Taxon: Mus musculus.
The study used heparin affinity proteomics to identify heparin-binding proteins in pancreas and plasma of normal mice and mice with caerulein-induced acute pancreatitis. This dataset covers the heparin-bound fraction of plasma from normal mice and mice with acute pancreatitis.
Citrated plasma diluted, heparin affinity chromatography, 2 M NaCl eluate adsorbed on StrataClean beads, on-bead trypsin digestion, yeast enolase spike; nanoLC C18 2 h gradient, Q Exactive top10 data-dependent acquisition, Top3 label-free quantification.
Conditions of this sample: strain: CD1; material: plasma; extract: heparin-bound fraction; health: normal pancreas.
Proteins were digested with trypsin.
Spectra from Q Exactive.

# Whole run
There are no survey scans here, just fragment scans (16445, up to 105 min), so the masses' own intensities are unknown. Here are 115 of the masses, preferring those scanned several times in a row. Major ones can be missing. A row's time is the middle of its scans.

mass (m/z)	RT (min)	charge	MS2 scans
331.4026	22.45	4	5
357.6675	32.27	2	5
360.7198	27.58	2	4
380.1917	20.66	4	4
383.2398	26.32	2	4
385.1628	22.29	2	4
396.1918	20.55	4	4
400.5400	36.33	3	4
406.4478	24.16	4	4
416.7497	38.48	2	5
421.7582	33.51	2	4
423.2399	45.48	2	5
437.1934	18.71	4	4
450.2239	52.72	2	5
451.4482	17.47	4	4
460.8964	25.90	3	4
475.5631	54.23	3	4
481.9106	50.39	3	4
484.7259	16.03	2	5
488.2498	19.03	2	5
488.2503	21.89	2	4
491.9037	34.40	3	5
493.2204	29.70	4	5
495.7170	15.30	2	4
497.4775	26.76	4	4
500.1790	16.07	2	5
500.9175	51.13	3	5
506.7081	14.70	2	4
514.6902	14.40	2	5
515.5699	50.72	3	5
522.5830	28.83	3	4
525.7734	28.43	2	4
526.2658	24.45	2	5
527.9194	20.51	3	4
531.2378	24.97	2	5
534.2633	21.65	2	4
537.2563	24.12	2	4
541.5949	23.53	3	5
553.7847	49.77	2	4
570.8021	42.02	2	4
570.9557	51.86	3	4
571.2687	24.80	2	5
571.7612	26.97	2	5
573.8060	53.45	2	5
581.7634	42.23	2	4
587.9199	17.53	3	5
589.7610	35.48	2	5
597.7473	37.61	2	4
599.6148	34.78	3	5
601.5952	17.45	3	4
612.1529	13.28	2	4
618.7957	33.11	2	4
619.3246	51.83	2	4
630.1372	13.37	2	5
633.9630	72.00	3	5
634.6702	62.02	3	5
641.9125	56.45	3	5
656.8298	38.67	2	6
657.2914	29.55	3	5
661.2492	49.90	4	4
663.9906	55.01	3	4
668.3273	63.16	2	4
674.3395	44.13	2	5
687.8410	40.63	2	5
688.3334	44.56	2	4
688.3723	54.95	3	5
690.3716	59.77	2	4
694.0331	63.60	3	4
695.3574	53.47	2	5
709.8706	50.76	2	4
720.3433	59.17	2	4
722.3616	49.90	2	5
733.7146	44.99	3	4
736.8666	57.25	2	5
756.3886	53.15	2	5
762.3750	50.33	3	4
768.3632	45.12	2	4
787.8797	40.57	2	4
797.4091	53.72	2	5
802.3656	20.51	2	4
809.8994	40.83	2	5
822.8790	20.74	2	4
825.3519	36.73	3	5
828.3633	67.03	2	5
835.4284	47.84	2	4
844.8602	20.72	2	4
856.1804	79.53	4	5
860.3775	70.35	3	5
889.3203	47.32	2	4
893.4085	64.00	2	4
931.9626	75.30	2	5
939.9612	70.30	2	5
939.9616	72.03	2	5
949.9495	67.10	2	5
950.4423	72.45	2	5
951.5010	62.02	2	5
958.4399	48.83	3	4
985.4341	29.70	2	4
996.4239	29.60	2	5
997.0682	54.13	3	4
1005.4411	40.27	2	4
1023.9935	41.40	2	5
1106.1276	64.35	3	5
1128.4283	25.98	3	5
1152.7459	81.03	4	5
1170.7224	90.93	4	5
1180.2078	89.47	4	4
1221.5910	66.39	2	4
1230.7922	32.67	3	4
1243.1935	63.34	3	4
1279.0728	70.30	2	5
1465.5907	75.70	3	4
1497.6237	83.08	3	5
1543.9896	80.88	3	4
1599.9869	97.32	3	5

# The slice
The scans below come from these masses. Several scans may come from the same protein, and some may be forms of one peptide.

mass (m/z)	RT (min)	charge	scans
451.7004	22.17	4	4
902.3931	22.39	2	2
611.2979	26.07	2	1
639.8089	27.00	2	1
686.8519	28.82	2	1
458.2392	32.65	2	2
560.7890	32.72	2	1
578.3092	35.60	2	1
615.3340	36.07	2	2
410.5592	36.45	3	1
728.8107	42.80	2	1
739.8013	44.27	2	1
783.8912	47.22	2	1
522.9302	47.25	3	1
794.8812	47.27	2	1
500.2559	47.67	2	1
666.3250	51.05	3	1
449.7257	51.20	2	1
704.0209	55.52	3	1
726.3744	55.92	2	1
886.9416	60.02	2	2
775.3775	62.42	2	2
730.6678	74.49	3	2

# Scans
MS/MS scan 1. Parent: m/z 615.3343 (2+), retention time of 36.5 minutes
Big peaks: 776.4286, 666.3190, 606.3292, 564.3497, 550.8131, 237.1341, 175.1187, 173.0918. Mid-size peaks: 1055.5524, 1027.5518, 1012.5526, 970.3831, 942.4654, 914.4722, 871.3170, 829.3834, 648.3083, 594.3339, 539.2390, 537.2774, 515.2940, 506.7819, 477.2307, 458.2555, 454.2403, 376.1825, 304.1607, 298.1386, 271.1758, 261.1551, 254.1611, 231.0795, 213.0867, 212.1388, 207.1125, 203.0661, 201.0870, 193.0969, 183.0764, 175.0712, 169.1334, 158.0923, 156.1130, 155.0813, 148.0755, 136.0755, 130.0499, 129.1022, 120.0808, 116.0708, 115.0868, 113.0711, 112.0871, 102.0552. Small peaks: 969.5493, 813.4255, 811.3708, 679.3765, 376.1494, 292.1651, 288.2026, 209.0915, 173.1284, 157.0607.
Ions assigned: 102.0552 is a1+ | 112.0871 is imm(R-NH3) | 136.0755 is imm(Y) | 158.0923 is y1-NH3+ | 173.0918 is a2+ | 175.1187 is y1+ | 183.0764 is b2-H2O+ | 201.0870 is b2+ | 213.0867 is internal-PD | 254.1611 is internal-PR | 271.1758 is y2-NH3+ | 288.2026 is y2+ | 298.1386 is b3+ | 376.1494 is internal-PDY | 454.2403 is b4+ | 458.2555 is y7-NH3++ | 506.7819 is y8-NH3++ | 515.2940 is y8++ | 550.8131 is y9++ | 564.3497 is y4+ | 606.3292 is prec-H2O++ | 648.3083 is b6-H2O+ | 666.3190 is b6+ | 679.3765 is y5+ | 776.4286 is y6+ | 811.3708 is b7-H2O+ | 829.3834 is b7+ | 914.4722 is a8+ | 942.4654 is b8+ | 1012.5526 is y8-NH3+ | 1027.5518 is a9+ | 1055.5524 is b9+
Candidate: EAPRPDYLLR, very strong

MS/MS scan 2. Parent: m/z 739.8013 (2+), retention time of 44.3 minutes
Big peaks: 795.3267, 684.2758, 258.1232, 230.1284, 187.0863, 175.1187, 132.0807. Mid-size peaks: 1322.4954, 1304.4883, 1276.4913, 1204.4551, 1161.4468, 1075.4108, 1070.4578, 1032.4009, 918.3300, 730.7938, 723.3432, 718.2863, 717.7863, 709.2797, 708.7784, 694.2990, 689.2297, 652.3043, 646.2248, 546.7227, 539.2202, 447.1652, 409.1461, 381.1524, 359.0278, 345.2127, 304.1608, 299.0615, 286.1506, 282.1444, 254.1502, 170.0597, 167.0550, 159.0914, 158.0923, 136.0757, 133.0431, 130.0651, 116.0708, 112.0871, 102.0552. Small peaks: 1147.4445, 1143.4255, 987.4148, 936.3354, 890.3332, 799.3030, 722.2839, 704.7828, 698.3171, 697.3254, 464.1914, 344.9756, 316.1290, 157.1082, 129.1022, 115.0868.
Ions assigned: 102.0552 is imm(E) | 112.0871 is imm(R-NH3) | 133.0431 is imm(C(cam)) | 136.0757 is imm(Y) | 157.1082 is y1-H2O+ | 158.0923 is y1-NH3+ | 159.0914 is imm(W) | 175.1187 is y1+ | 230.1284 is a2+ | 258.1232 is b2+ | 286.1506 is y2-H2O+ | 304.1608 is y2+ | 381.1524 is a3+ | 409.1461 is b3+ | 447.1652 is y3-NH3+ | 464.1914 is y3+ | 684.2758 is y5+ | 730.7938 is prec-H2O++ | 795.3267 is b7+ | 799.3030 is y6+ | 1070.4578 is y9+ | 1204.4551 is y10-NH3+ | 1276.4913 is a11+ | 1304.4883 is b11+
Candidate: AWEGTLDGYC[Carbamidomethyl]ER with a sodium ion in place of a proton (+21.982 Da) (unlocalised), strong

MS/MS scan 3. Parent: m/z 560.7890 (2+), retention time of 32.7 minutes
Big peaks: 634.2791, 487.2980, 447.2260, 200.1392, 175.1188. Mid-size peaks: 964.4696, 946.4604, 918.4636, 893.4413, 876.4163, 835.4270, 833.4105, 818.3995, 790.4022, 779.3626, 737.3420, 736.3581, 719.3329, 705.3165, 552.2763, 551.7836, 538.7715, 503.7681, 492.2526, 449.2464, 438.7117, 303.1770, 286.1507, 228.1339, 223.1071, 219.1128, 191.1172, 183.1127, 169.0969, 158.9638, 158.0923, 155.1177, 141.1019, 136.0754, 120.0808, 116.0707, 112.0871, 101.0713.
Ions assigned: 101.0713 is imm(Q) | 112.0871 is imm(R-NH3) | 141.1019 is internal-PA-CO | 158.0923 is y1-NH3+ | 169.0969 is internal-PA | 175.1188 is y1+ | 200.1392 is a2+ | 228.1339 is b2+ | 286.1507 is y2-NH3+ | 303.1770 is y2+ | 438.7117 is y8-NH3++ | 447.2260 is y8++ | 487.2980 is y4+ | 503.7681 is y9++ | 551.7836 is prec-H2O++ | 552.2763 is prec-NH3++ | 634.2791 is b6+ | 705.3165 is b7+ | 779.3626 is y7-NH3+ | 790.4022 is a8+ | 818.3995 is b8+ | 876.4163 is y8-NH3+ | 893.4413 is y8+ | 918.4636 is a9+ | 946.4604 is b9+
Candidate: NLPATDAIQR, carrying a sodium ion in place of a proton (+21.982 Da) at an undetermined site, strong

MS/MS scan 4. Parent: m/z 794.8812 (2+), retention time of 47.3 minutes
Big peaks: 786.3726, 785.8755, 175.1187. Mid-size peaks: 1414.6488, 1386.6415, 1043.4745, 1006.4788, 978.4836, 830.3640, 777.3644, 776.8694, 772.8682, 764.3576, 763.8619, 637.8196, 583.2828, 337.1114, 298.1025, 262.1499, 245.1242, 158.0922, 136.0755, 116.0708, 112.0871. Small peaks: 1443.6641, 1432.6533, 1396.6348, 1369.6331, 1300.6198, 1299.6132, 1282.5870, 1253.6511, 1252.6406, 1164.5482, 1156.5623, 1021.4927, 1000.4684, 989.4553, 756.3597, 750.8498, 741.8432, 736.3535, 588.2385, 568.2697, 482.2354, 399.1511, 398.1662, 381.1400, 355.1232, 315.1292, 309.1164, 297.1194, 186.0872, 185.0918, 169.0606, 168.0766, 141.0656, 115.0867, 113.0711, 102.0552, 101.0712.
Ions assigned: 101.0712 is a1+ | 102.0552 is imm(E) | 112.0871 is imm(R-NH3) | 136.0755 is imm(Y) | 158.0922 is a2+ | 168.0766 is b2-H2O+ | 169.0606 is b2-NH3+ | 175.1187 is y1+ | 186.0872 is b2+ | 245.1242 is y2-NH3+ | 262.1499 is y2+ | 309.1164 is a3+ | 337.1114 is b3+ | 482.2354 is y4+ | 583.2828 is y5+ | 764.3576 is b7+ | 785.8755 is prec-H2O++ | 786.3726 is prec-NH3++ | 978.4836 is a9+ | 989.4553 is b9-NH3+ | 1006.4788 is b9+ | 1021.4927 is y9-NH3+ | 1164.5482 is b11+ | 1252.6406 is y11+ | 1253.6511 is y11+ M+1 | 1386.6415 is y12-NH3+ | 1396.6348 is b13-H2O+ | 1414.6488 is b13+ | 1443.6641 is y13-NH3+
Candidate: QGETLNVLETGYSR with a sodium ion in place of a proton (+21.982 Da) (unlocalised), strong

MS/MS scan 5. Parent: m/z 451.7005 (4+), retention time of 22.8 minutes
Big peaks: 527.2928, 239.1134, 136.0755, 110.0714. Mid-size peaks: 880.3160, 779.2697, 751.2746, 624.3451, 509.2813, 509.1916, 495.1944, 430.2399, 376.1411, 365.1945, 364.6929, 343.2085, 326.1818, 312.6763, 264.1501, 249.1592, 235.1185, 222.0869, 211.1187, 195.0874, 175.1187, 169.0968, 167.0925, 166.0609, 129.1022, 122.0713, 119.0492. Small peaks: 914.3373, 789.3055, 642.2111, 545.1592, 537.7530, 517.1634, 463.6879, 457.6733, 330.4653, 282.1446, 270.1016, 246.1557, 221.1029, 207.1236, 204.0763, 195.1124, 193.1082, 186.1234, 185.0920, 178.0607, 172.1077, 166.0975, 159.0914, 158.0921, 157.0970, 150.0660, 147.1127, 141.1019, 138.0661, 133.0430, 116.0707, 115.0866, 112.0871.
Ions assigned: 110.0714 is imm(H) | 112.0871 is imm(R-NH3) | 133.0430 is imm(C(cam)) | 136.0755 is imm(Y) | 141.1019 is internal-PA-CO | 157.0970 is internal-PS-CO | 158.0921 is y1-NH3+ | 169.0968 is internal-PA | 172.1077 is y3++ | 175.1187 is y1+ | 185.0920 is internal-PS | 195.1124 is internal-PP | 207.1236 is internal-HP-CO | 211.1187 is a2+ | 221.1029 is b2-H2O+ | 235.1185 is internal-HP | 239.1134 is b2+ | 246.1557 is y2+ | 264.1501 is y5++ | 282.1446 is internal-PPS | 312.6763 is y6++ | 326.1818 is y3-NH3+ | 343.2085 is y3+ | 430.2399 is y4+ | 509.1916 is b8++ | 509.2813 is y5-H2O+ | 527.2928 is y5+ | 545.1592 is internal-HSC[Carbamidomethyl]C[Carbamidomethyl] | 624.3451 is y6+ | 642.2111 is internal-PHSC[Carbamidomethyl]C[Carbamidomethyl] | 779.2697 is internal-PHSC[Carbamidomethyl]C[Carbamidomethyl]H | 880.3160 is b7+
Candidate: THPHSC[Carbamidomethyl]C[Carbamidomethyl]HYPPSPAR, very strong

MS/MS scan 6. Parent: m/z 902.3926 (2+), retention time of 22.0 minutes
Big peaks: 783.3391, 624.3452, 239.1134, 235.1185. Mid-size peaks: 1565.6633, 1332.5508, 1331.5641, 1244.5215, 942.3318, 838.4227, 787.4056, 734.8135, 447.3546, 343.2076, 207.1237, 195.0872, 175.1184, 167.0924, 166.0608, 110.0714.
The same neutral mass as scan 5, in a different charge state. The peaks in common include that scan's b2+, y1+, y3+ and y6+.
Ions assigned: 110.0714 is imm(H) | 175.1184 is y1+ | 207.1237 is internal-HP-CO | 235.1185 is internal-HP | 239.1134 is b2+ | 343.2076 is y3+ | 624.3452 is y6+ | 734.8135 is y12++ | 783.3391 is y13++ | 787.4056 is y7+ | 1244.5215 is y10+ | 1331.5641 is y11+ | 1565.6633 is y13+
Candidate: THPHSC[Carbamidomethyl]C[Carbamidomethyl]HYPPSPAR, very strong

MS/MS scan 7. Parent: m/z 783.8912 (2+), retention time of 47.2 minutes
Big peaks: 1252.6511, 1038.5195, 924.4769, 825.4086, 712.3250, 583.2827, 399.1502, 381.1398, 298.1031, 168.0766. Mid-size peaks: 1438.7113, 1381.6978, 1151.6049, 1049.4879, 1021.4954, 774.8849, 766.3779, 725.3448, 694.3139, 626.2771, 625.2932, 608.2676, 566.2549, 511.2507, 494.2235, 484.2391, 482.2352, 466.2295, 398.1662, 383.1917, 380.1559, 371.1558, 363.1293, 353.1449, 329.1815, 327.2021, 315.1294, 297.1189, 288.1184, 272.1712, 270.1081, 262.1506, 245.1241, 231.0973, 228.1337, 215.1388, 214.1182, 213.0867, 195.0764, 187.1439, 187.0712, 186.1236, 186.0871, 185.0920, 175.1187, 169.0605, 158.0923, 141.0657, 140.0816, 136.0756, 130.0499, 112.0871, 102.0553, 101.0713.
Relative to scan 4, the neutral mass is about 21.98 Da lighter. Recurring here: that scan's b2+, y1+, y2+, y4+, y5+ and y11+. Shifted by that mass: that scan's b3+ to 315.1294.
Ions assigned: 101.0713 is a1+ | 102.0553 is imm(E) | 112.0871 is imm(R-NH3) | 136.0756 is imm(Y) | 158.0923 is a2+ | 168.0766 is b2-H2O+ | 169.0605 is b2-NH3+ | 175.1187 is y1+ | 186.0871 is b2+ | 186.1236 is internal-NV-CO | 187.0712 is internal-GE | 187.1439 is internal-TL-CO | 213.0867 is internal-ET-H2O | 214.1182 is internal-NV | 215.1388 is internal-TL | 228.1337 is internal-LN | 231.0973 is internal-ET | 245.1241 is y2-NH3+ | 262.1506 is y2+ | 270.1081 is internal-GET-H2O | 288.1184 is internal-GET | 297.1189 is b3-H2O+ | 298.1031 is b3-NH3+ | 315.1294 is b3+ | 327.2021 is internal-LNV | 329.1815 is internal-TLN | 398.1662 is b4-H2O+ | 399.1502 is b4-NH3+ | 482.2352 is y4+ | 511.2507 is b5-H2O+ | 566.2549 is y5-NH3+ | 583.2827 is y5+ | 625.2932 is b6-H2O+ | 626.2771 is b6-NH3+ | 694.3139 is y6-H2O+ | 712.3250 is y6+ | 725.3448 is b7-NH3+ | 774.8849 is prec-H2O++ | 825.4086 is y7+ | 924.4769 is y8+ | 1021.4954 is y9-NH3+ | 1038.5195 is y9+ | 1151.6049 is y10+ | 1252.6511 is y11+ | 1381.6978 is y12+ | 1438.7113 is y13+
Candidate: QGETLNVLETGYSR, very strong

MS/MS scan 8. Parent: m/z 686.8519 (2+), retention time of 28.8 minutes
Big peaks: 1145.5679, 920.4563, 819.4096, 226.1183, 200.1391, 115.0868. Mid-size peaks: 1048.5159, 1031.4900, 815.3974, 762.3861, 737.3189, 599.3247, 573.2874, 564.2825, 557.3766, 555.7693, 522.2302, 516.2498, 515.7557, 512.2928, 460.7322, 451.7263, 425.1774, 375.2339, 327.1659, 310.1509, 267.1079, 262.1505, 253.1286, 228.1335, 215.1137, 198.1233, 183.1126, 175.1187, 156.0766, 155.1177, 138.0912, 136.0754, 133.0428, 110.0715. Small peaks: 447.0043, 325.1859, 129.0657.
Ions assigned: 110.0715 is imm(H) | 136.0754 is imm(Y) | 175.1187 is y1+ | 198.1233 is internal-PQ-CO | 200.1391 is a2+ | 226.1183 is internal-PQ | 228.1335 is b2+ | 262.1505 is y2+ | 325.1859 is b3+ | 327.1659 is internal-PQT | 375.2339 is y3+ | 451.7263 is y8-H2O++ | 460.7322 is y8++ | 512.2928 is y4+ | 515.7557 is y9-H2O++ | 516.2498 is y9-NH3++ | 564.2825 is y10-H2O++ | 573.2874 is y10++ | 599.3247 is y5+ | 762.3861 is y6+ | 819.4096 is y7+ | 920.4563 is y8+ | 1031.4900 is y9-NH3+ | 1048.5159 is y9+ | 1145.5679 is y10+
Candidate: NLPQTGYSHLSR, very strong

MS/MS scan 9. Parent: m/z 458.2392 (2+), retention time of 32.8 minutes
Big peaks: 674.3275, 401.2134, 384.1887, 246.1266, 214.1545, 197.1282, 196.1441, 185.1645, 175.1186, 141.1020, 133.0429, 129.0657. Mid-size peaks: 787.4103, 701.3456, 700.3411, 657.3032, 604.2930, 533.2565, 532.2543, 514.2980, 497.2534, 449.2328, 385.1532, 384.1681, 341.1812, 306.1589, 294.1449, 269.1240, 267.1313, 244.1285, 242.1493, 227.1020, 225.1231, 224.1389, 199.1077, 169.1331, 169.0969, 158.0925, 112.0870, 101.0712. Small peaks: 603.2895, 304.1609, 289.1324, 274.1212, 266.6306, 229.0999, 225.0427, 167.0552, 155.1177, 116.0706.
Ions assigned: 101.0712 is a1+ | 112.0870 is imm(R-NH3) | 133.0429 is imm(C(cam)) | 158.0925 is y1-NH3+ | 175.1186 is y1+ | 199.1077 is internal-PE-CO | 214.1545 is a2+ | 224.1389 is b2-H2O+ | 225.1231 is b2-NH3+ | 227.1020 is internal-PE | 242.1493 is b2+ | 246.1266 is internal-IC[Carbamidomethyl]-CO | 274.1212 is internal-IC[Carbamidomethyl] | 304.1609 is y2+ | 384.1681 is b3-H2O+ | 384.1887 is y3-NH3+ | 385.1532 is b3-NH3+ | 401.2134 is y3+ | 449.2328 is prec-H2O++ | 497.2534 is b4-H2O+ | 514.2980 is y4+ | 657.3032 is y5-NH3+ | 674.3275 is y5+ | 787.4103 is y6+
Candidate: QIC[Carbamidomethyl]LPER, very strong

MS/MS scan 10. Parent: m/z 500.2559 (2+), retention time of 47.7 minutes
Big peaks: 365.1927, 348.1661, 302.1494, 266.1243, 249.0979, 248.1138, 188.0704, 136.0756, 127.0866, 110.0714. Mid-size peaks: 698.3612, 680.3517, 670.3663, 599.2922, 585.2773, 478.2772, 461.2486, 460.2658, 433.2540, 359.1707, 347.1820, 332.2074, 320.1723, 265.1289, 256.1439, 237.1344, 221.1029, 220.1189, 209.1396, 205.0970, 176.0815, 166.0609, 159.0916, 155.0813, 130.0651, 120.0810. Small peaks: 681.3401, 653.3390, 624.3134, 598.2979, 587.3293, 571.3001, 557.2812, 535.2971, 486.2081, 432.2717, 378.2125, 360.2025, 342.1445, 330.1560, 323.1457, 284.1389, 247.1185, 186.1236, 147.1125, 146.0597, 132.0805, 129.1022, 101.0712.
Ions assigned: 101.0712 is a1+ | 110.0714 is imm(H) | 127.0866 is internal-GP-CO | 136.0756 is imm(Y) | 155.0813 is internal-GP | 159.0916 is imm(W) | 205.0970 is y1+ | 209.1396 is internal-HV-CO | 237.1344 is internal-HV | 248.1138 is b2-H2O+ | 249.0979 is b2-NH3+ | 266.1243 is b2+ | 284.1389 is y2-H2O+ | 302.1494 is y2+ | 347.1820 is b3-H2O+ | 348.1661 is b3-NH3+ | 359.1707 is y3+ | 365.1927 is b3+ | 460.2658 is b4-H2O+ | 461.2486 is b4-NH3+ | 478.2772 is b4+ | 624.3134 is b5-NH3+ | 670.3663 is a6+ | 680.3517 is b6-H2O+ | 681.3401 is b6-NH3+ | 698.3612 is b6+
Candidate: QHVIYGPW, very strong

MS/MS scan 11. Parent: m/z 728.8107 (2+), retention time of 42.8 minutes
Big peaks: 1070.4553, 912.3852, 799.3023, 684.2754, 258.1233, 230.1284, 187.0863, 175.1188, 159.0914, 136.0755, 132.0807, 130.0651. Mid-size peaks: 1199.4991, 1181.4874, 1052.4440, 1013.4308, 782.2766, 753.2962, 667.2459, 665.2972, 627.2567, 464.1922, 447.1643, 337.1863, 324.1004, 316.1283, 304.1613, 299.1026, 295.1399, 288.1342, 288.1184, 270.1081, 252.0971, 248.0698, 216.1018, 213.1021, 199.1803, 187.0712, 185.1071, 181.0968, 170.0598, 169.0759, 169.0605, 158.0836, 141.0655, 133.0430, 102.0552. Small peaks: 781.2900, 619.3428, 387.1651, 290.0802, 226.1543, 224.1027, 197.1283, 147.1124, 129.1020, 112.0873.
Compared with scan 2, the neutral mass is about 21.98 Da lighter. Shared peaks include that scan's b2+, y1+, y2+, y3+, y5+, y6+ and y9+. Moved by the same mass: that scan's b3+ to 387.1651.
Ions assigned: 102.0552 is imm(E) | 112.0873 is imm(R-NH3) | 133.0430 is imm(C(cam)) | 136.0755 is imm(Y) | 159.0914 is imm(W) | 169.0605 is internal-EG-H2O | 175.1188 is y1+ | 187.0712 is internal-EG | 230.1284 is a2+ | 258.1233 is b2+ | 270.1081 is internal-EGT-H2O | 288.1184 is internal-EGT | 288.1342 is internal-WE-CO | 290.0802 is internal-C[Carbamidomethyl]E | 304.1613 is y2+ | 316.1283 is internal-WE | 324.1004 is internal-YC[Carbamidomethyl] | 387.1651 is b3+ | 447.1643 is y3-NH3+ | 464.1922 is y3+ | 627.2567 is y4+ | 667.2459 is y5-NH3+ | 684.2754 is y5+ | 781.2900 is y6-H2O+ | 782.2766 is y6-NH3+ | 799.3023 is y6+ | 912.3852 is y7+ | 1013.4308 is y8+ | 1052.4440 is y9-H2O+ | 1070.4553 is y9+ | 1181.4874 is y10-H2O+ | 1199.4991 is y10+
Candidate: AWEGTLDGYC[Carbamidomethyl]ER, very strong

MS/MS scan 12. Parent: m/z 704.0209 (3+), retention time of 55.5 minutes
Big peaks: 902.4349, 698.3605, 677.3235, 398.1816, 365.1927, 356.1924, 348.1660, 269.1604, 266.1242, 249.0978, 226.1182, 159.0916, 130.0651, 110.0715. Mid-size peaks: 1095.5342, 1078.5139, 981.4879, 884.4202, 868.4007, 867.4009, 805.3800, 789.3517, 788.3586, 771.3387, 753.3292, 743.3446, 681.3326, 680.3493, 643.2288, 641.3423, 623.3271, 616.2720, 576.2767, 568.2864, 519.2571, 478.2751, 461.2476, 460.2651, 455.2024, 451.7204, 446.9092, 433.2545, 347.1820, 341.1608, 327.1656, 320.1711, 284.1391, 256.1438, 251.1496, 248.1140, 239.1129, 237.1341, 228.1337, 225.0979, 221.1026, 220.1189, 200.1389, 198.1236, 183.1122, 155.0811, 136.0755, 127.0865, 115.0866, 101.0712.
Compared with scan 10, the neutral mass is about 1110.54 Da heavier. Recurring here: that scan's b2+, b3+, b4+ and b6+.
Ions assigned: 101.0712 is a1+ | 110.0715 is imm(H) | 127.0865 is internal-GP-CO | 136.0755 is imm(Y) | 155.0811 is internal-GP | 159.0916 is imm(W) | 198.1236 is internal-PQ-CO | 200.1389 is internal-NL-CO | 225.0979 is internal-SH | 226.1182 is internal-PQ | 228.1337 is internal-NL | 237.1341 is internal-HV | 248.1140 is b2-H2O+ | 249.0978 is b2-NH3+ | 251.1496 is y2-H2O+ | 256.1438 is internal-PW-CO | 266.1242 is b2+ | 269.1604 is y2+ | 284.1391 is internal-PW | 327.1656 is internal-PQT | 341.1608 is internal-GPW | 347.1820 is b3-H2O+ | 348.1660 is b3-NH3+ | 356.1924 is y3+ | 365.1927 is b3+ | 398.1816 is internal-PWN | 451.7204 is y8++ | 455.2024 is internal-GPWN | 460.2651 is b4-H2O+ | 461.2476 is b4-NH3+ | 478.2751 is b4+ | 519.2571 is y4+ | 576.2767 is y5+ | 623.3271 is b5-H2O+ | 641.3423 is b5+ | 677.3235 is y6+ | 680.3493 is b6-H2O+ | 681.3326 is b6-NH3+ | 698.3605 is b6+ | 788.3586 is y7-NH3+ | 805.3800 is y7+ | 884.4202 is y8-H2O+ | 902.4349 is y8+ | 981.4879 is b8+ | 1078.5139 is b9-NH3+ | 1095.5342 is b9+
Candidate: QHVIYGPWNLPQTGYSHL, very strong

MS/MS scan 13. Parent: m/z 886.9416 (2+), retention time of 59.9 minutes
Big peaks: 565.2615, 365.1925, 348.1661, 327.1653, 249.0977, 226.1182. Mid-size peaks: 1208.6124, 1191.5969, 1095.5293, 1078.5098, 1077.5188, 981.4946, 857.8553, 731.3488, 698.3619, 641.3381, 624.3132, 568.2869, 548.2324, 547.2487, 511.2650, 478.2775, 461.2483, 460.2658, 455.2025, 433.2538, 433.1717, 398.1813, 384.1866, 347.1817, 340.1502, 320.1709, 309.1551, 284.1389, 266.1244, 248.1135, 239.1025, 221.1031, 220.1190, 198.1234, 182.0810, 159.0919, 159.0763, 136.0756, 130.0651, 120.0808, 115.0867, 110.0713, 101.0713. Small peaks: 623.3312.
Relative to scan 12, the neutral mass is about 337.17 Da lighter. Shared peaks include that scan's b2+, b3+, b4+, b5+, b6+, b8+ and b9+. Shifted by that mass: that scan's y4+ to 182.0810 (y1+ here), y5+ to 239.1025 (y2+ here), y6+ to 340.1502 (y3+ here), y8+ to 565.2615 (y5+ here).
Ions assigned: 101.0713 is a1+ | 110.0713 is imm(H) | 136.0756 is imm(Y) | 159.0763 is internal-TG | 159.0919 is imm(W) | 182.0810 is y1+ | 198.1234 is internal-PQ-CO | 226.1182 is internal-PQ | 239.1025 is y2+ | 248.1135 is b2-H2O+ | 249.0977 is b2-NH3+ | 266.1244 is b2+ | 284.1389 is internal-PW | 309.1551 is internal-PQT-H2O | 327.1653 is internal-PQT | 340.1502 is y3+ | 347.1817 is b3-H2O+ | 348.1661 is b3-NH3+ | 365.1925 is b3+ | 384.1866 is internal-PQTG | 398.1813 is internal-PWN | 455.2025 is internal-GPWN | 460.2658 is b4-H2O+ | 461.2483 is b4-NH3+ | 478.2775 is b4+ | 511.2650 is internal-PWNL | 547.2487 is y5-H2O+ | 548.2324 is y5-NH3+ | 565.2615 is y5+ | 623.3312 is b5-H2O+ | 624.3132 is b5-NH3+ | 641.3381 is b5+ | 698.3619 is b6+ | 981.4946 is b8+ | 1077.5188 is b9-H2O+ | 1078.5098 is b9-NH3+ | 1095.5293 is b9+ | 1191.5969 is b10-NH3+ | 1208.6124 is b10+
Candidate: QHVIYGPWNLPQTGY, very strong

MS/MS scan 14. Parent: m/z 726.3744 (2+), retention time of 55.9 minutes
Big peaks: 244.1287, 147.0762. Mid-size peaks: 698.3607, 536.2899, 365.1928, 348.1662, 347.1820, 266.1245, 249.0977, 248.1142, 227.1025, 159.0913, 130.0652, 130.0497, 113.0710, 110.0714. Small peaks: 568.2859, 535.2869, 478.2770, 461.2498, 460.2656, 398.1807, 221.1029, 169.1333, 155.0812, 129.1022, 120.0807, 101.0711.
Against scan 13, this peptide measures about 321.13 Da lighter. Shared peaks include that scan's b2+, b3+, b4+ and b6+. Shifted by that mass: scan 13's y5+ to 244.1287 (y2+ here).
Ions assigned: 101.0711 is a1+ | 110.0714 is imm(H) | 130.0497 is y1-NH3+ | 147.0762 is y1+ | 155.0812 is internal-GP | 159.0913 is imm(W) | 227.1025 is y2-NH3+ | 244.1287 is y2+ | 248.1142 is b2-H2O+ | 249.0977 is b2-NH3+ | 266.1245 is b2+ | 347.1820 is b3-H2O+ | 348.1662 is b3-NH3+ | 365.1928 is b3+ | 398.1807 is internal-PWN | 460.2656 is b4-H2O+ | 461.2498 is b4-NH3+ | 478.2770 is b4+ | 698.3607 is b6+
Candidate: QHVIYGPWNLPQ, very strong

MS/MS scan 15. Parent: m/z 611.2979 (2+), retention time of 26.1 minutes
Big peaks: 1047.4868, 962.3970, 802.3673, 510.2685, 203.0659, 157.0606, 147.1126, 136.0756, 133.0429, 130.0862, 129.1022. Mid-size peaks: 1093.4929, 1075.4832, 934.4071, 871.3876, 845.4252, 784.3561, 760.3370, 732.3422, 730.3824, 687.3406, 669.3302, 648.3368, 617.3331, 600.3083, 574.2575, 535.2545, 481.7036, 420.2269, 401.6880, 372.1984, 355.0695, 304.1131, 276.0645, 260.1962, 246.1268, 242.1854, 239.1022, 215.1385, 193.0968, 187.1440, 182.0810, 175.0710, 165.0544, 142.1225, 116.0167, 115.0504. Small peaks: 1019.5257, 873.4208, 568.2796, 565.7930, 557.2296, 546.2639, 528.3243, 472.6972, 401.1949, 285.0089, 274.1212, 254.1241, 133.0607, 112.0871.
Ions assigned: 112.0871 is imm(R-NH3) | 129.1022 is y1-H2O+ | 130.0862 is y1-NH3+ | 133.0429 is imm(C(cam)) | 147.1126 is y1+ | 175.0710 is a2+ | 203.0659 is b2+ | 242.1854 is y2-H2O+ | 246.1268 is internal-C[Carbamidomethyl]L-CO | 260.1962 is y2+ | 274.1212 is internal-C[Carbamidomethyl]L | 276.0645 is internal-DC[Carbamidomethyl] | 304.1131 is b3+ | 372.1984 is internal-TNR | 401.6880 is b7++ | 420.2269 is y3+ | 472.6972 is b8-H2O++ | 481.7036 is b8++ | 510.2685 is y8++ | 535.2545 is y4+ | 546.2639 is a5+ | 557.2296 is b5-NH3+ | 574.2575 is b5+ | 648.3368 is y5+ | 669.3302 is b6-H2O+ | 687.3406 is b6+ | 784.3561 is b7-H2O+ | 802.3673 is b7+ | 934.4071 is a8+ | 962.3970 is b8+ | 1019.5257 is y8+ | 1047.4868 is a9+ | 1075.4832 is b9+
Candidate: SDTNRLDC[Carbamidomethyl]LK, very strong

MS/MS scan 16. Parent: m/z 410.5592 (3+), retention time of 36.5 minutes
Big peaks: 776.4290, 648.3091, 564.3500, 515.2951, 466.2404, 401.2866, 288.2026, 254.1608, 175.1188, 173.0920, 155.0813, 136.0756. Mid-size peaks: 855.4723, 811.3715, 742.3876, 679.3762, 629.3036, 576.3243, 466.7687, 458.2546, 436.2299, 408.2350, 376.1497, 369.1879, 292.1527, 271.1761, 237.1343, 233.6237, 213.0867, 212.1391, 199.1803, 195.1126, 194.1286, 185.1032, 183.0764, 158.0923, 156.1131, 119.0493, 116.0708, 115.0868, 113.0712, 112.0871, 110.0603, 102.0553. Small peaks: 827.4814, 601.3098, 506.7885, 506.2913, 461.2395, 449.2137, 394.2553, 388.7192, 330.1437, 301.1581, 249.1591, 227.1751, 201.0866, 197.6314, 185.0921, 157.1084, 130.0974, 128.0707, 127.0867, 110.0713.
Same neutral mass as scan 1, in a different charge state and at about the same time. Shared peaks include that scan's b2+, y1+, y2+, y4+, y5+, y6+ and y8++.
Ions assigned: 102.0553 is a1+ | 112.0871 is imm(R-NH3) | 136.0756 is imm(Y) | 157.1084 is y1-H2O+ | 158.0923 is y1-NH3+ | 173.0920 is a2+ | 175.1188 is y1+ | 183.0764 is b2-H2O+ | 185.0921 is internal-PD-CO | 199.1803 is internal-LL-CO | 201.0866 is b2+ | 213.0867 is internal-PD | 227.1751 is internal-LL | 254.1608 is internal-PR | 271.1761 is y2-NH3+ | 288.2026 is y2+ | 369.1879 is internal-RPD | 376.1497 is internal-PDY | 388.7192 is y6++ | 401.2866 is y3+ | 436.2299 is b4-H2O+ | 458.2546 is y7-NH3++ | 466.2404 is internal-PRPD | 466.7687 is y7++ | 506.2913 is y8-H2O++ | 506.7885 is y8-H2O++ M+1 | 515.2951 is y8++ | 564.3500 is y4+ | 629.3036 is internal-PRPDY | 648.3091 is b6-H2O+ | 679.3762 is y5+ | 742.3876 is internal-PRPDYL | 776.4290 is y6+ | 811.3715 is b7-H2O+
Candidate: EAPRPDYLLR, very strong

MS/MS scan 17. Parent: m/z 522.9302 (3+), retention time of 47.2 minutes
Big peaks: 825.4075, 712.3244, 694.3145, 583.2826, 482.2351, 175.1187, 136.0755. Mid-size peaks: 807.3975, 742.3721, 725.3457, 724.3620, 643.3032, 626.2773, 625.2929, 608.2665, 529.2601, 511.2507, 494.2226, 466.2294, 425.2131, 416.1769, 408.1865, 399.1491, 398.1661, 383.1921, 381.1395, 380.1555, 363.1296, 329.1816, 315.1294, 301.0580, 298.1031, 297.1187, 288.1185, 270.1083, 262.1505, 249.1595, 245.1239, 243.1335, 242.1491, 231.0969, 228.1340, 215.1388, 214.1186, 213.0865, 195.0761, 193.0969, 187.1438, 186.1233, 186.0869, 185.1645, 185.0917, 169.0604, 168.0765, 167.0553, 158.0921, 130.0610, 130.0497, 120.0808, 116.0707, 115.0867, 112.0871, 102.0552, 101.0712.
The same neutral mass as scan 7, in a different charge state and at about the same time. Shared peaks include that scan's b2+, b3+, y1+, y2+, y4+, y5+, y6+ and y7+.
Ions assigned: 101.0712 is a1+ | 102.0552 is imm(E) | 112.0871 is imm(R-NH3) | 136.0755 is imm(Y) | 158.0921 is a2+ | 168.0765 is b2-H2O+ | 169.0604 is b2-NH3+ | 175.1187 is y1+ | 186.0869 is b2+ | 186.1233 is internal-NV-CO | 187.1438 is internal-TL-CO | 213.0865 is internal-ET-H2O | 214.1186 is internal-NV | 215.1388 is internal-TL | 228.1340 is internal-LN | 231.0969 is internal-ET | 243.1335 is internal-LE | 245.1239 is y2-NH3+ | 262.1505 is y2+ | 270.1083 is internal-GET-H2O | 288.1185 is internal-GET | 297.1187 is b3-H2O+ | 298.1031 is b3-NH3+ | 315.1294 is b3+ | 329.1816 is internal-TLN | 398.1661 is b4-H2O+ | 399.1491 is b4-NH3+ | 408.1865 is y3-NH3+ | 416.1769 is b4+ | 425.2131 is y3+ | 482.2351 is y4+ | 511.2507 is b5-H2O+ | 529.2601 is b5+ | 583.2826 is y5+ | 625.2929 is b6-H2O+ | 626.2773 is b6-NH3+ | 643.3032 is b6+ | 694.3145 is y6-H2O+ | 712.3244 is y6+ | 724.3620 is b7-H2O+ | 725.3457 is b7-NH3+ | 742.3721 is b7+ | 807.3975 is y7-H2O+ | 825.4075 is y7+
Candidate: QGETLNVLETGYSR, very strong

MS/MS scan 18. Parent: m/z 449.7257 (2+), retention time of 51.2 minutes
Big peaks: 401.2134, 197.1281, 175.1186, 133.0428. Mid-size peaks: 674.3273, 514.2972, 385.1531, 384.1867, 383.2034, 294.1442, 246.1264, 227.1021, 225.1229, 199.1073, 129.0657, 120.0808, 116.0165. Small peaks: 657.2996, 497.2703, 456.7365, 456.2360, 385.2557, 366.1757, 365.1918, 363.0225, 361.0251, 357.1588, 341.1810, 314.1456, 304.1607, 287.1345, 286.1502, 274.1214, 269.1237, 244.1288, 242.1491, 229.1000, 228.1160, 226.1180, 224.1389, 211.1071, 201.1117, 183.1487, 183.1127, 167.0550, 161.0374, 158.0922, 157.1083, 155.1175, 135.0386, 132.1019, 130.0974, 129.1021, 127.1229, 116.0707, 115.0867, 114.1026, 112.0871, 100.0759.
Compared with scan 9, this peptide measures about 17.03 Da lighter. Shared peaks include that scan's y1+, y2+, y3+, y4+ and y5+. Shifted by that mass: scan 9's b2+ to 225.1229.
Ions assigned: 112.0871 is imm(R-NH3) | 133.0428 is imm(C(cam)) | 157.1083 is y1-H2O+ | 158.0922 is y1-NH3+ | 175.1186 is y1+ | 197.1281 is a2+ | 199.1073 is internal-PE-CO | 225.1229 is b2+ | 227.1021 is internal-PE | 246.1264 is internal-IC[Carbamidomethyl]-CO | 274.1214 is internal-IC[Carbamidomethyl] | 286.1502 is y2-H2O+ | 287.1345 is y2-NH3+ | 304.1607 is y2+ | 357.1588 is a3+ | 383.2034 is y3-H2O+ | 384.1867 is y3-NH3+ | 385.1531 is b3+ | 401.2134 is y3+ | 497.2703 is y4-NH3+ | 514.2972 is y4+ | 657.2996 is y5-NH3+ | 674.3273 is y5+
Candidate: [Gln->pyro-Glu]-QIC[Carbamidomethyl]LPER, very strong

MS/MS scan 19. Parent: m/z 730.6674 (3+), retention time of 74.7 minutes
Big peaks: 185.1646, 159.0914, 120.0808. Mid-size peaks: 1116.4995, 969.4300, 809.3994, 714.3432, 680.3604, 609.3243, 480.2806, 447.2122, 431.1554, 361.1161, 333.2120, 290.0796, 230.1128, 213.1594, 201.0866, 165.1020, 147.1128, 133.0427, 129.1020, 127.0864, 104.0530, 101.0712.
Ions assigned: 101.0712 is imm(Q) | 104.0530 is imm(M) | 120.0808 is imm(F) | 129.1020 is y1-H2O+ | 133.0427 is imm(C(cam)) | 147.1128 is y1+ | 159.0914 is imm(W) | 185.1646 is a2+ | 201.0866 is internal-EA | 213.1594 is b2+ | 230.1128 is internal-TQ | 290.0796 is internal-C[Carbamidomethyl]E | 333.2120 is y3+ | 361.1161 is internal-C[Carbamidomethyl]EA | 431.1554 is internal-WED | 480.2806 is y4+ | 609.3243 is y5+ | 680.3604 is y6+ | 714.3432 is b6+ | 809.3994 is y7+ | 969.4300 is y8+ | 1116.4995 is y9+
Candidate: LVWEDAMTQFC[Carbamidomethyl]EAEFSVK, very strong

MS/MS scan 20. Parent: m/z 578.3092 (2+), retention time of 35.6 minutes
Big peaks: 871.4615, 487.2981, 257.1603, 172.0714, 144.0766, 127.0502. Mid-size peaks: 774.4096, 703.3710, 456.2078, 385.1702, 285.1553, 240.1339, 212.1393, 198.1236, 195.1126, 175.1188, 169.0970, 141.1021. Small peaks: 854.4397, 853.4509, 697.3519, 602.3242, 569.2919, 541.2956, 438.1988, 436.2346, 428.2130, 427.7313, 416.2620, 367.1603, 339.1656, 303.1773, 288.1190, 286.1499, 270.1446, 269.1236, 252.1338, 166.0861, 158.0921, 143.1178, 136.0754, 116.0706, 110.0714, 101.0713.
Relative to scan 3, the neutral mass is about 35.04 Da heavier. Recurring here: that scan's y1+, y2+ and y4+.
Ions assigned: 101.0713 is imm(Q) | 141.1021 is internal-PA-CO | 144.0766 is a1+ | 158.0921 is y1-NH3+ | 169.0970 is internal-PA | 172.0714 is b1+ | 175.1188 is y1+ | 252.1338 is internal-PAT-H2O | 257.1603 is a2+ | 270.1446 is internal-PAT | 285.1553 is b2+ | 286.1499 is y2-NH3+ | 288.1190 is internal-ATD | 303.1773 is y2+ | 385.1702 is internal-PATD | 416.2620 is y3+ | 428.2130 is internal-DAIQ | 436.2346 is y8++ | 456.2078 is internal-PATDA | 487.2981 is y4+ | 569.2919 is internal-PATDAI | 602.3242 is y5+ | 703.3710 is y6+ | 774.4096 is y7+ | 854.4397 is y8-NH3+ | 871.4615 is y8+
Candidate: [Carbamidomethyl]-NLPATDAIQR, strong

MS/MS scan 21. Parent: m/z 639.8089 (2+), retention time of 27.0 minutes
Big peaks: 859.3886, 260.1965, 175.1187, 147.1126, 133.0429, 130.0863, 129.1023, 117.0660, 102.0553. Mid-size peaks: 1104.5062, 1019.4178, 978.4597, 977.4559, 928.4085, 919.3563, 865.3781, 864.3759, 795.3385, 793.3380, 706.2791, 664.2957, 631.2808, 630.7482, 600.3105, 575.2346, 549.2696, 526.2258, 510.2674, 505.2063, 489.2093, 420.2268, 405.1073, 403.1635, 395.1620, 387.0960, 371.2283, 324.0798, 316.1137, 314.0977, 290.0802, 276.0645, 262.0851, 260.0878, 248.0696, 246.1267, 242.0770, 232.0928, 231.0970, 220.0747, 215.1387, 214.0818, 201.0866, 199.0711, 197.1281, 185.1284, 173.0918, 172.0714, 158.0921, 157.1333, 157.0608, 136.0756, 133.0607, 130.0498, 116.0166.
Against scan 15, this peptide measures about 57.02 Da heavier. Recurring here: scan 15's y1+, y2+, y3+ and y8++. Moved by the same mass: that scan's b2+ to 260.0878, b5+ to 631.2808, b7+ to 859.3886, b8+ to 1019.4178.
Ions assigned: 117.0660 is a1+ | 129.1023 is y1-H2O+ | 130.0863 is y1-NH3+ | 133.0429 is imm(C(cam)) | 147.1126 is y1+ | 232.0928 is a2+ | 242.0770 is b2-H2O+ | 260.0878 is b2+ | 260.1965 is y2+ | 420.2268 is y3+ | 510.2674 is y8++ | 631.2808 is b5+ | 859.3886 is b7+ | 1019.4178 is b8+
Candidate: [Carbamidomethyl]-SDTNRLDC[Carbamidomethyl]LK, moderate

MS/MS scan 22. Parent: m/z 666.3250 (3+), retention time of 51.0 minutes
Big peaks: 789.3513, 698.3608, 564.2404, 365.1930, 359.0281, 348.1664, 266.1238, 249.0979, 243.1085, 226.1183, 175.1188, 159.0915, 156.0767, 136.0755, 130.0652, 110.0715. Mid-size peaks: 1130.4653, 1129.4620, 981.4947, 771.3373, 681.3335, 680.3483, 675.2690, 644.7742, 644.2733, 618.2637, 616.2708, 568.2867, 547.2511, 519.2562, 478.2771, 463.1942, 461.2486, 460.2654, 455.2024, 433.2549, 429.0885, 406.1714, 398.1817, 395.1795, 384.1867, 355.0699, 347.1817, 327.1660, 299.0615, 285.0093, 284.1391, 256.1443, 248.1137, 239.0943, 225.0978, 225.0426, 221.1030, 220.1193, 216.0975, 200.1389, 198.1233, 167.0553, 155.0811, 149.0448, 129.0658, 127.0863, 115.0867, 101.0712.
Relative to scan 12, this peptide measures about 113.09 Da lighter. Shared peaks include scan 12's b2+, b3+, b4+, b6+ and b8+. Moved by the same mass: that scan's y2+ to 156.0767 (y1+ here), y3+ to 243.1085 (y2+ here), y4+ to 406.1714 (y3+ here), y5+ to 463.1942 (y4+ here), y6+ to 564.2404 (y5+ here).
Ions assigned: 101.0712 is a1+ | 110.0715 is imm(H) | 127.0863 is internal-GP-CO | 136.0755 is imm(Y) | 155.0811 is internal-GP | 156.0767 is y1+ | 159.0915 is imm(W) | 198.1233 is internal-PQ-CO | 225.0978 is y2-H2O+ | 226.1183 is internal-PQ | 243.1085 is y2+ | 248.1137 is b2-H2O+ | 249.0979 is b2-NH3+ | 256.1443 is internal-PW-CO | 266.1238 is b2+ | 284.1391 is internal-PW | 327.1660 is internal-PQT | 347.1817 is b3-H2O+ | 348.1664 is b3-NH3+ | 365.1930 is b3+ | 384.1867 is internal-PQTG | 395.1795 is y7++ | 398.1817 is internal-PWN | 406.1714 is y3+ | 455.2024 is internal-GPWN | 460.2654 is b4-H2O+ | 461.2486 is b4-NH3+ | 463.1942 is y4+ | 478.2771 is b4+ | 547.2511 is internal-PQTGY | 564.2404 is y5+ | 675.2690 is y6-NH3+ | 680.3483 is b6-H2O+ | 681.3335 is b6-NH3+ | 698.3608 is b6+ | 771.3373 is y7-H2O+ | 789.3513 is y7+ | 981.4947 is b8+
Candidate: QHVIYGPWNLPQTGYSH, very strong

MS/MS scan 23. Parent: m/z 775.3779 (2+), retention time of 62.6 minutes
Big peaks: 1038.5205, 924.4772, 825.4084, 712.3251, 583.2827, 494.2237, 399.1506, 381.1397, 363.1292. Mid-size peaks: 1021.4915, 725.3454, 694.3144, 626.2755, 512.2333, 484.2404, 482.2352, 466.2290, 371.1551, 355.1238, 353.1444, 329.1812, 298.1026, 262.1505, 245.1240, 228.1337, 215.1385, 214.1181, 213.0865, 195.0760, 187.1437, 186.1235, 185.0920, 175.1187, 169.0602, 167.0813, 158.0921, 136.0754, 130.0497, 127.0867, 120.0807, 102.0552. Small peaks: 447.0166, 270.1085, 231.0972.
Relative to scan 7, this peptide measures about 17.03 Da lighter. The peaks in common include that scan's y1+, y2+, y4+, y5+, y6+, y7+, y8+ and y9+. Moved by the same mass: scan 7's b2+ to 169.0602, b3+ to 298.1026.
Ions assigned: 102.0552 is imm(E) | 136.0754 is imm(Y) | 158.0921 is y1-NH3+ | 169.0602 is b2+ | 175.1187 is y1+ | 186.1235 is internal-NV-CO | 187.1437 is internal-TL-CO | 213.0865 is internal-ET-H2O | 214.1181 is internal-NV | 215.1385 is internal-TL | 228.1337 is internal-LN | 231.0972 is internal-ET | 245.1240 is y2-NH3+ | 262.1505 is y2+ | 270.1085 is a3+ | 298.1026 is b3+ | 329.1812 is internal-TLN | 371.1551 is a4+ | 381.1397 is b4-H2O+ | 399.1506 is b4+ | 482.2352 is y4+ | 484.2404 is a5+ | 494.2237 is b5-H2O+ | 512.2333 is b5+ | 583.2827 is y5+ | 626.2755 is b6+ | 694.3144 is y6-H2O+ | 712.3251 is y6+ | 725.3454 is b7+ | 825.4084 is y7+ | 924.4772 is y8+ | 1021.4915 is y9-NH3+ | 1038.5205 is y9+
Candidate: [Gln->pyro-Glu]-QGETLNVLETGYSR, very strong

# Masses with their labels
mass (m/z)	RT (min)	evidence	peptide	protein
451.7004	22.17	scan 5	THPHSC[Carbamidomethyl]C[Carbamidomethyl]HYPPSPAR	Ecm1
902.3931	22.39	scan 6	THPHSC[Carbamidomethyl]C[Carbamidomethyl]HYPPSPAR	Ecm1
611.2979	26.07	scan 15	SDTNRLDC[Carbamidomethyl]LK	Ecm1
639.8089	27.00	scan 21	[Carbamidomethyl]-SDTNRLDC[Carbamidomethyl]LK (uncertain)	Ecm1, if the peptide is right
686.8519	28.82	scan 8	NLPQTGYSHLSR	Ecm1
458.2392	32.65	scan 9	QIC[Carbamidomethyl]LPER	Ecm1
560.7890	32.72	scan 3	NLPATDAIQR and a sodium ion in place of a proton (+21.982 Da), position not fixed by the fragments	Ecm1
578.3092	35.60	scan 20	[Carbamidomethyl]-NLPATDAIQR	Ecm1
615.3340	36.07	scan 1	EAPRPDYLLR	Ecm1
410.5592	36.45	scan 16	EAPRPDYLLR	Ecm1
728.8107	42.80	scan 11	AWEGTLDGYC[Carbamidomethyl]ER	Ecm1
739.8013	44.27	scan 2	AWEGTLDGYC[Carbamidomethyl]ER, carrying a sodium ion in place of a proton (+21.982 Da) at an undetermined site	Ecm1
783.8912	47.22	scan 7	QGETLNVLETGYSR	Ecm1
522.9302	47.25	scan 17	QGETLNVLETGYSR	Ecm1
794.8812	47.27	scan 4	QGETLNVLETGYSR with a sodium ion in place of a proton (+21.982 Da); the site is not settled	Ecm1
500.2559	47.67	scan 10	QHVIYGPW	Ecm1
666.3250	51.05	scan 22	QHVIYGPWNLPQTGYSH	Ecm1
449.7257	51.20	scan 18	[Gln->pyro-Glu]-QIC[Carbamidomethyl]LPER	Ecm1
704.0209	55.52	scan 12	QHVIYGPWNLPQTGYSHL	Ecm1
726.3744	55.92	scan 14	QHVIYGPWNLPQ	Ecm1
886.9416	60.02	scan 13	QHVIYGPWNLPQTGY	Ecm1
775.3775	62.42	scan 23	[Gln->pyro-Glu]-QGETLNVLETGYSR	Ecm1
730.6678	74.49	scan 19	LVWEDAMTQFC[Carbamidomethyl]EAEFSVK	Ecm1

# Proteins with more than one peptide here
- Scans 1, 2, 3, 4, 5, 6, 7, 8, 9, 10, 11, 12, 13, 14, 15, 16, 17, 18, 19, 20, 22 and 23: 14 peptides of Extracellular matrix protein 1 (Ecm1, Q61508). These scans cover residues 198-238, 244-271, 292-301, 343-352, 380-391 and 397-411 of its 559 residues. Scan 21 may belong here too.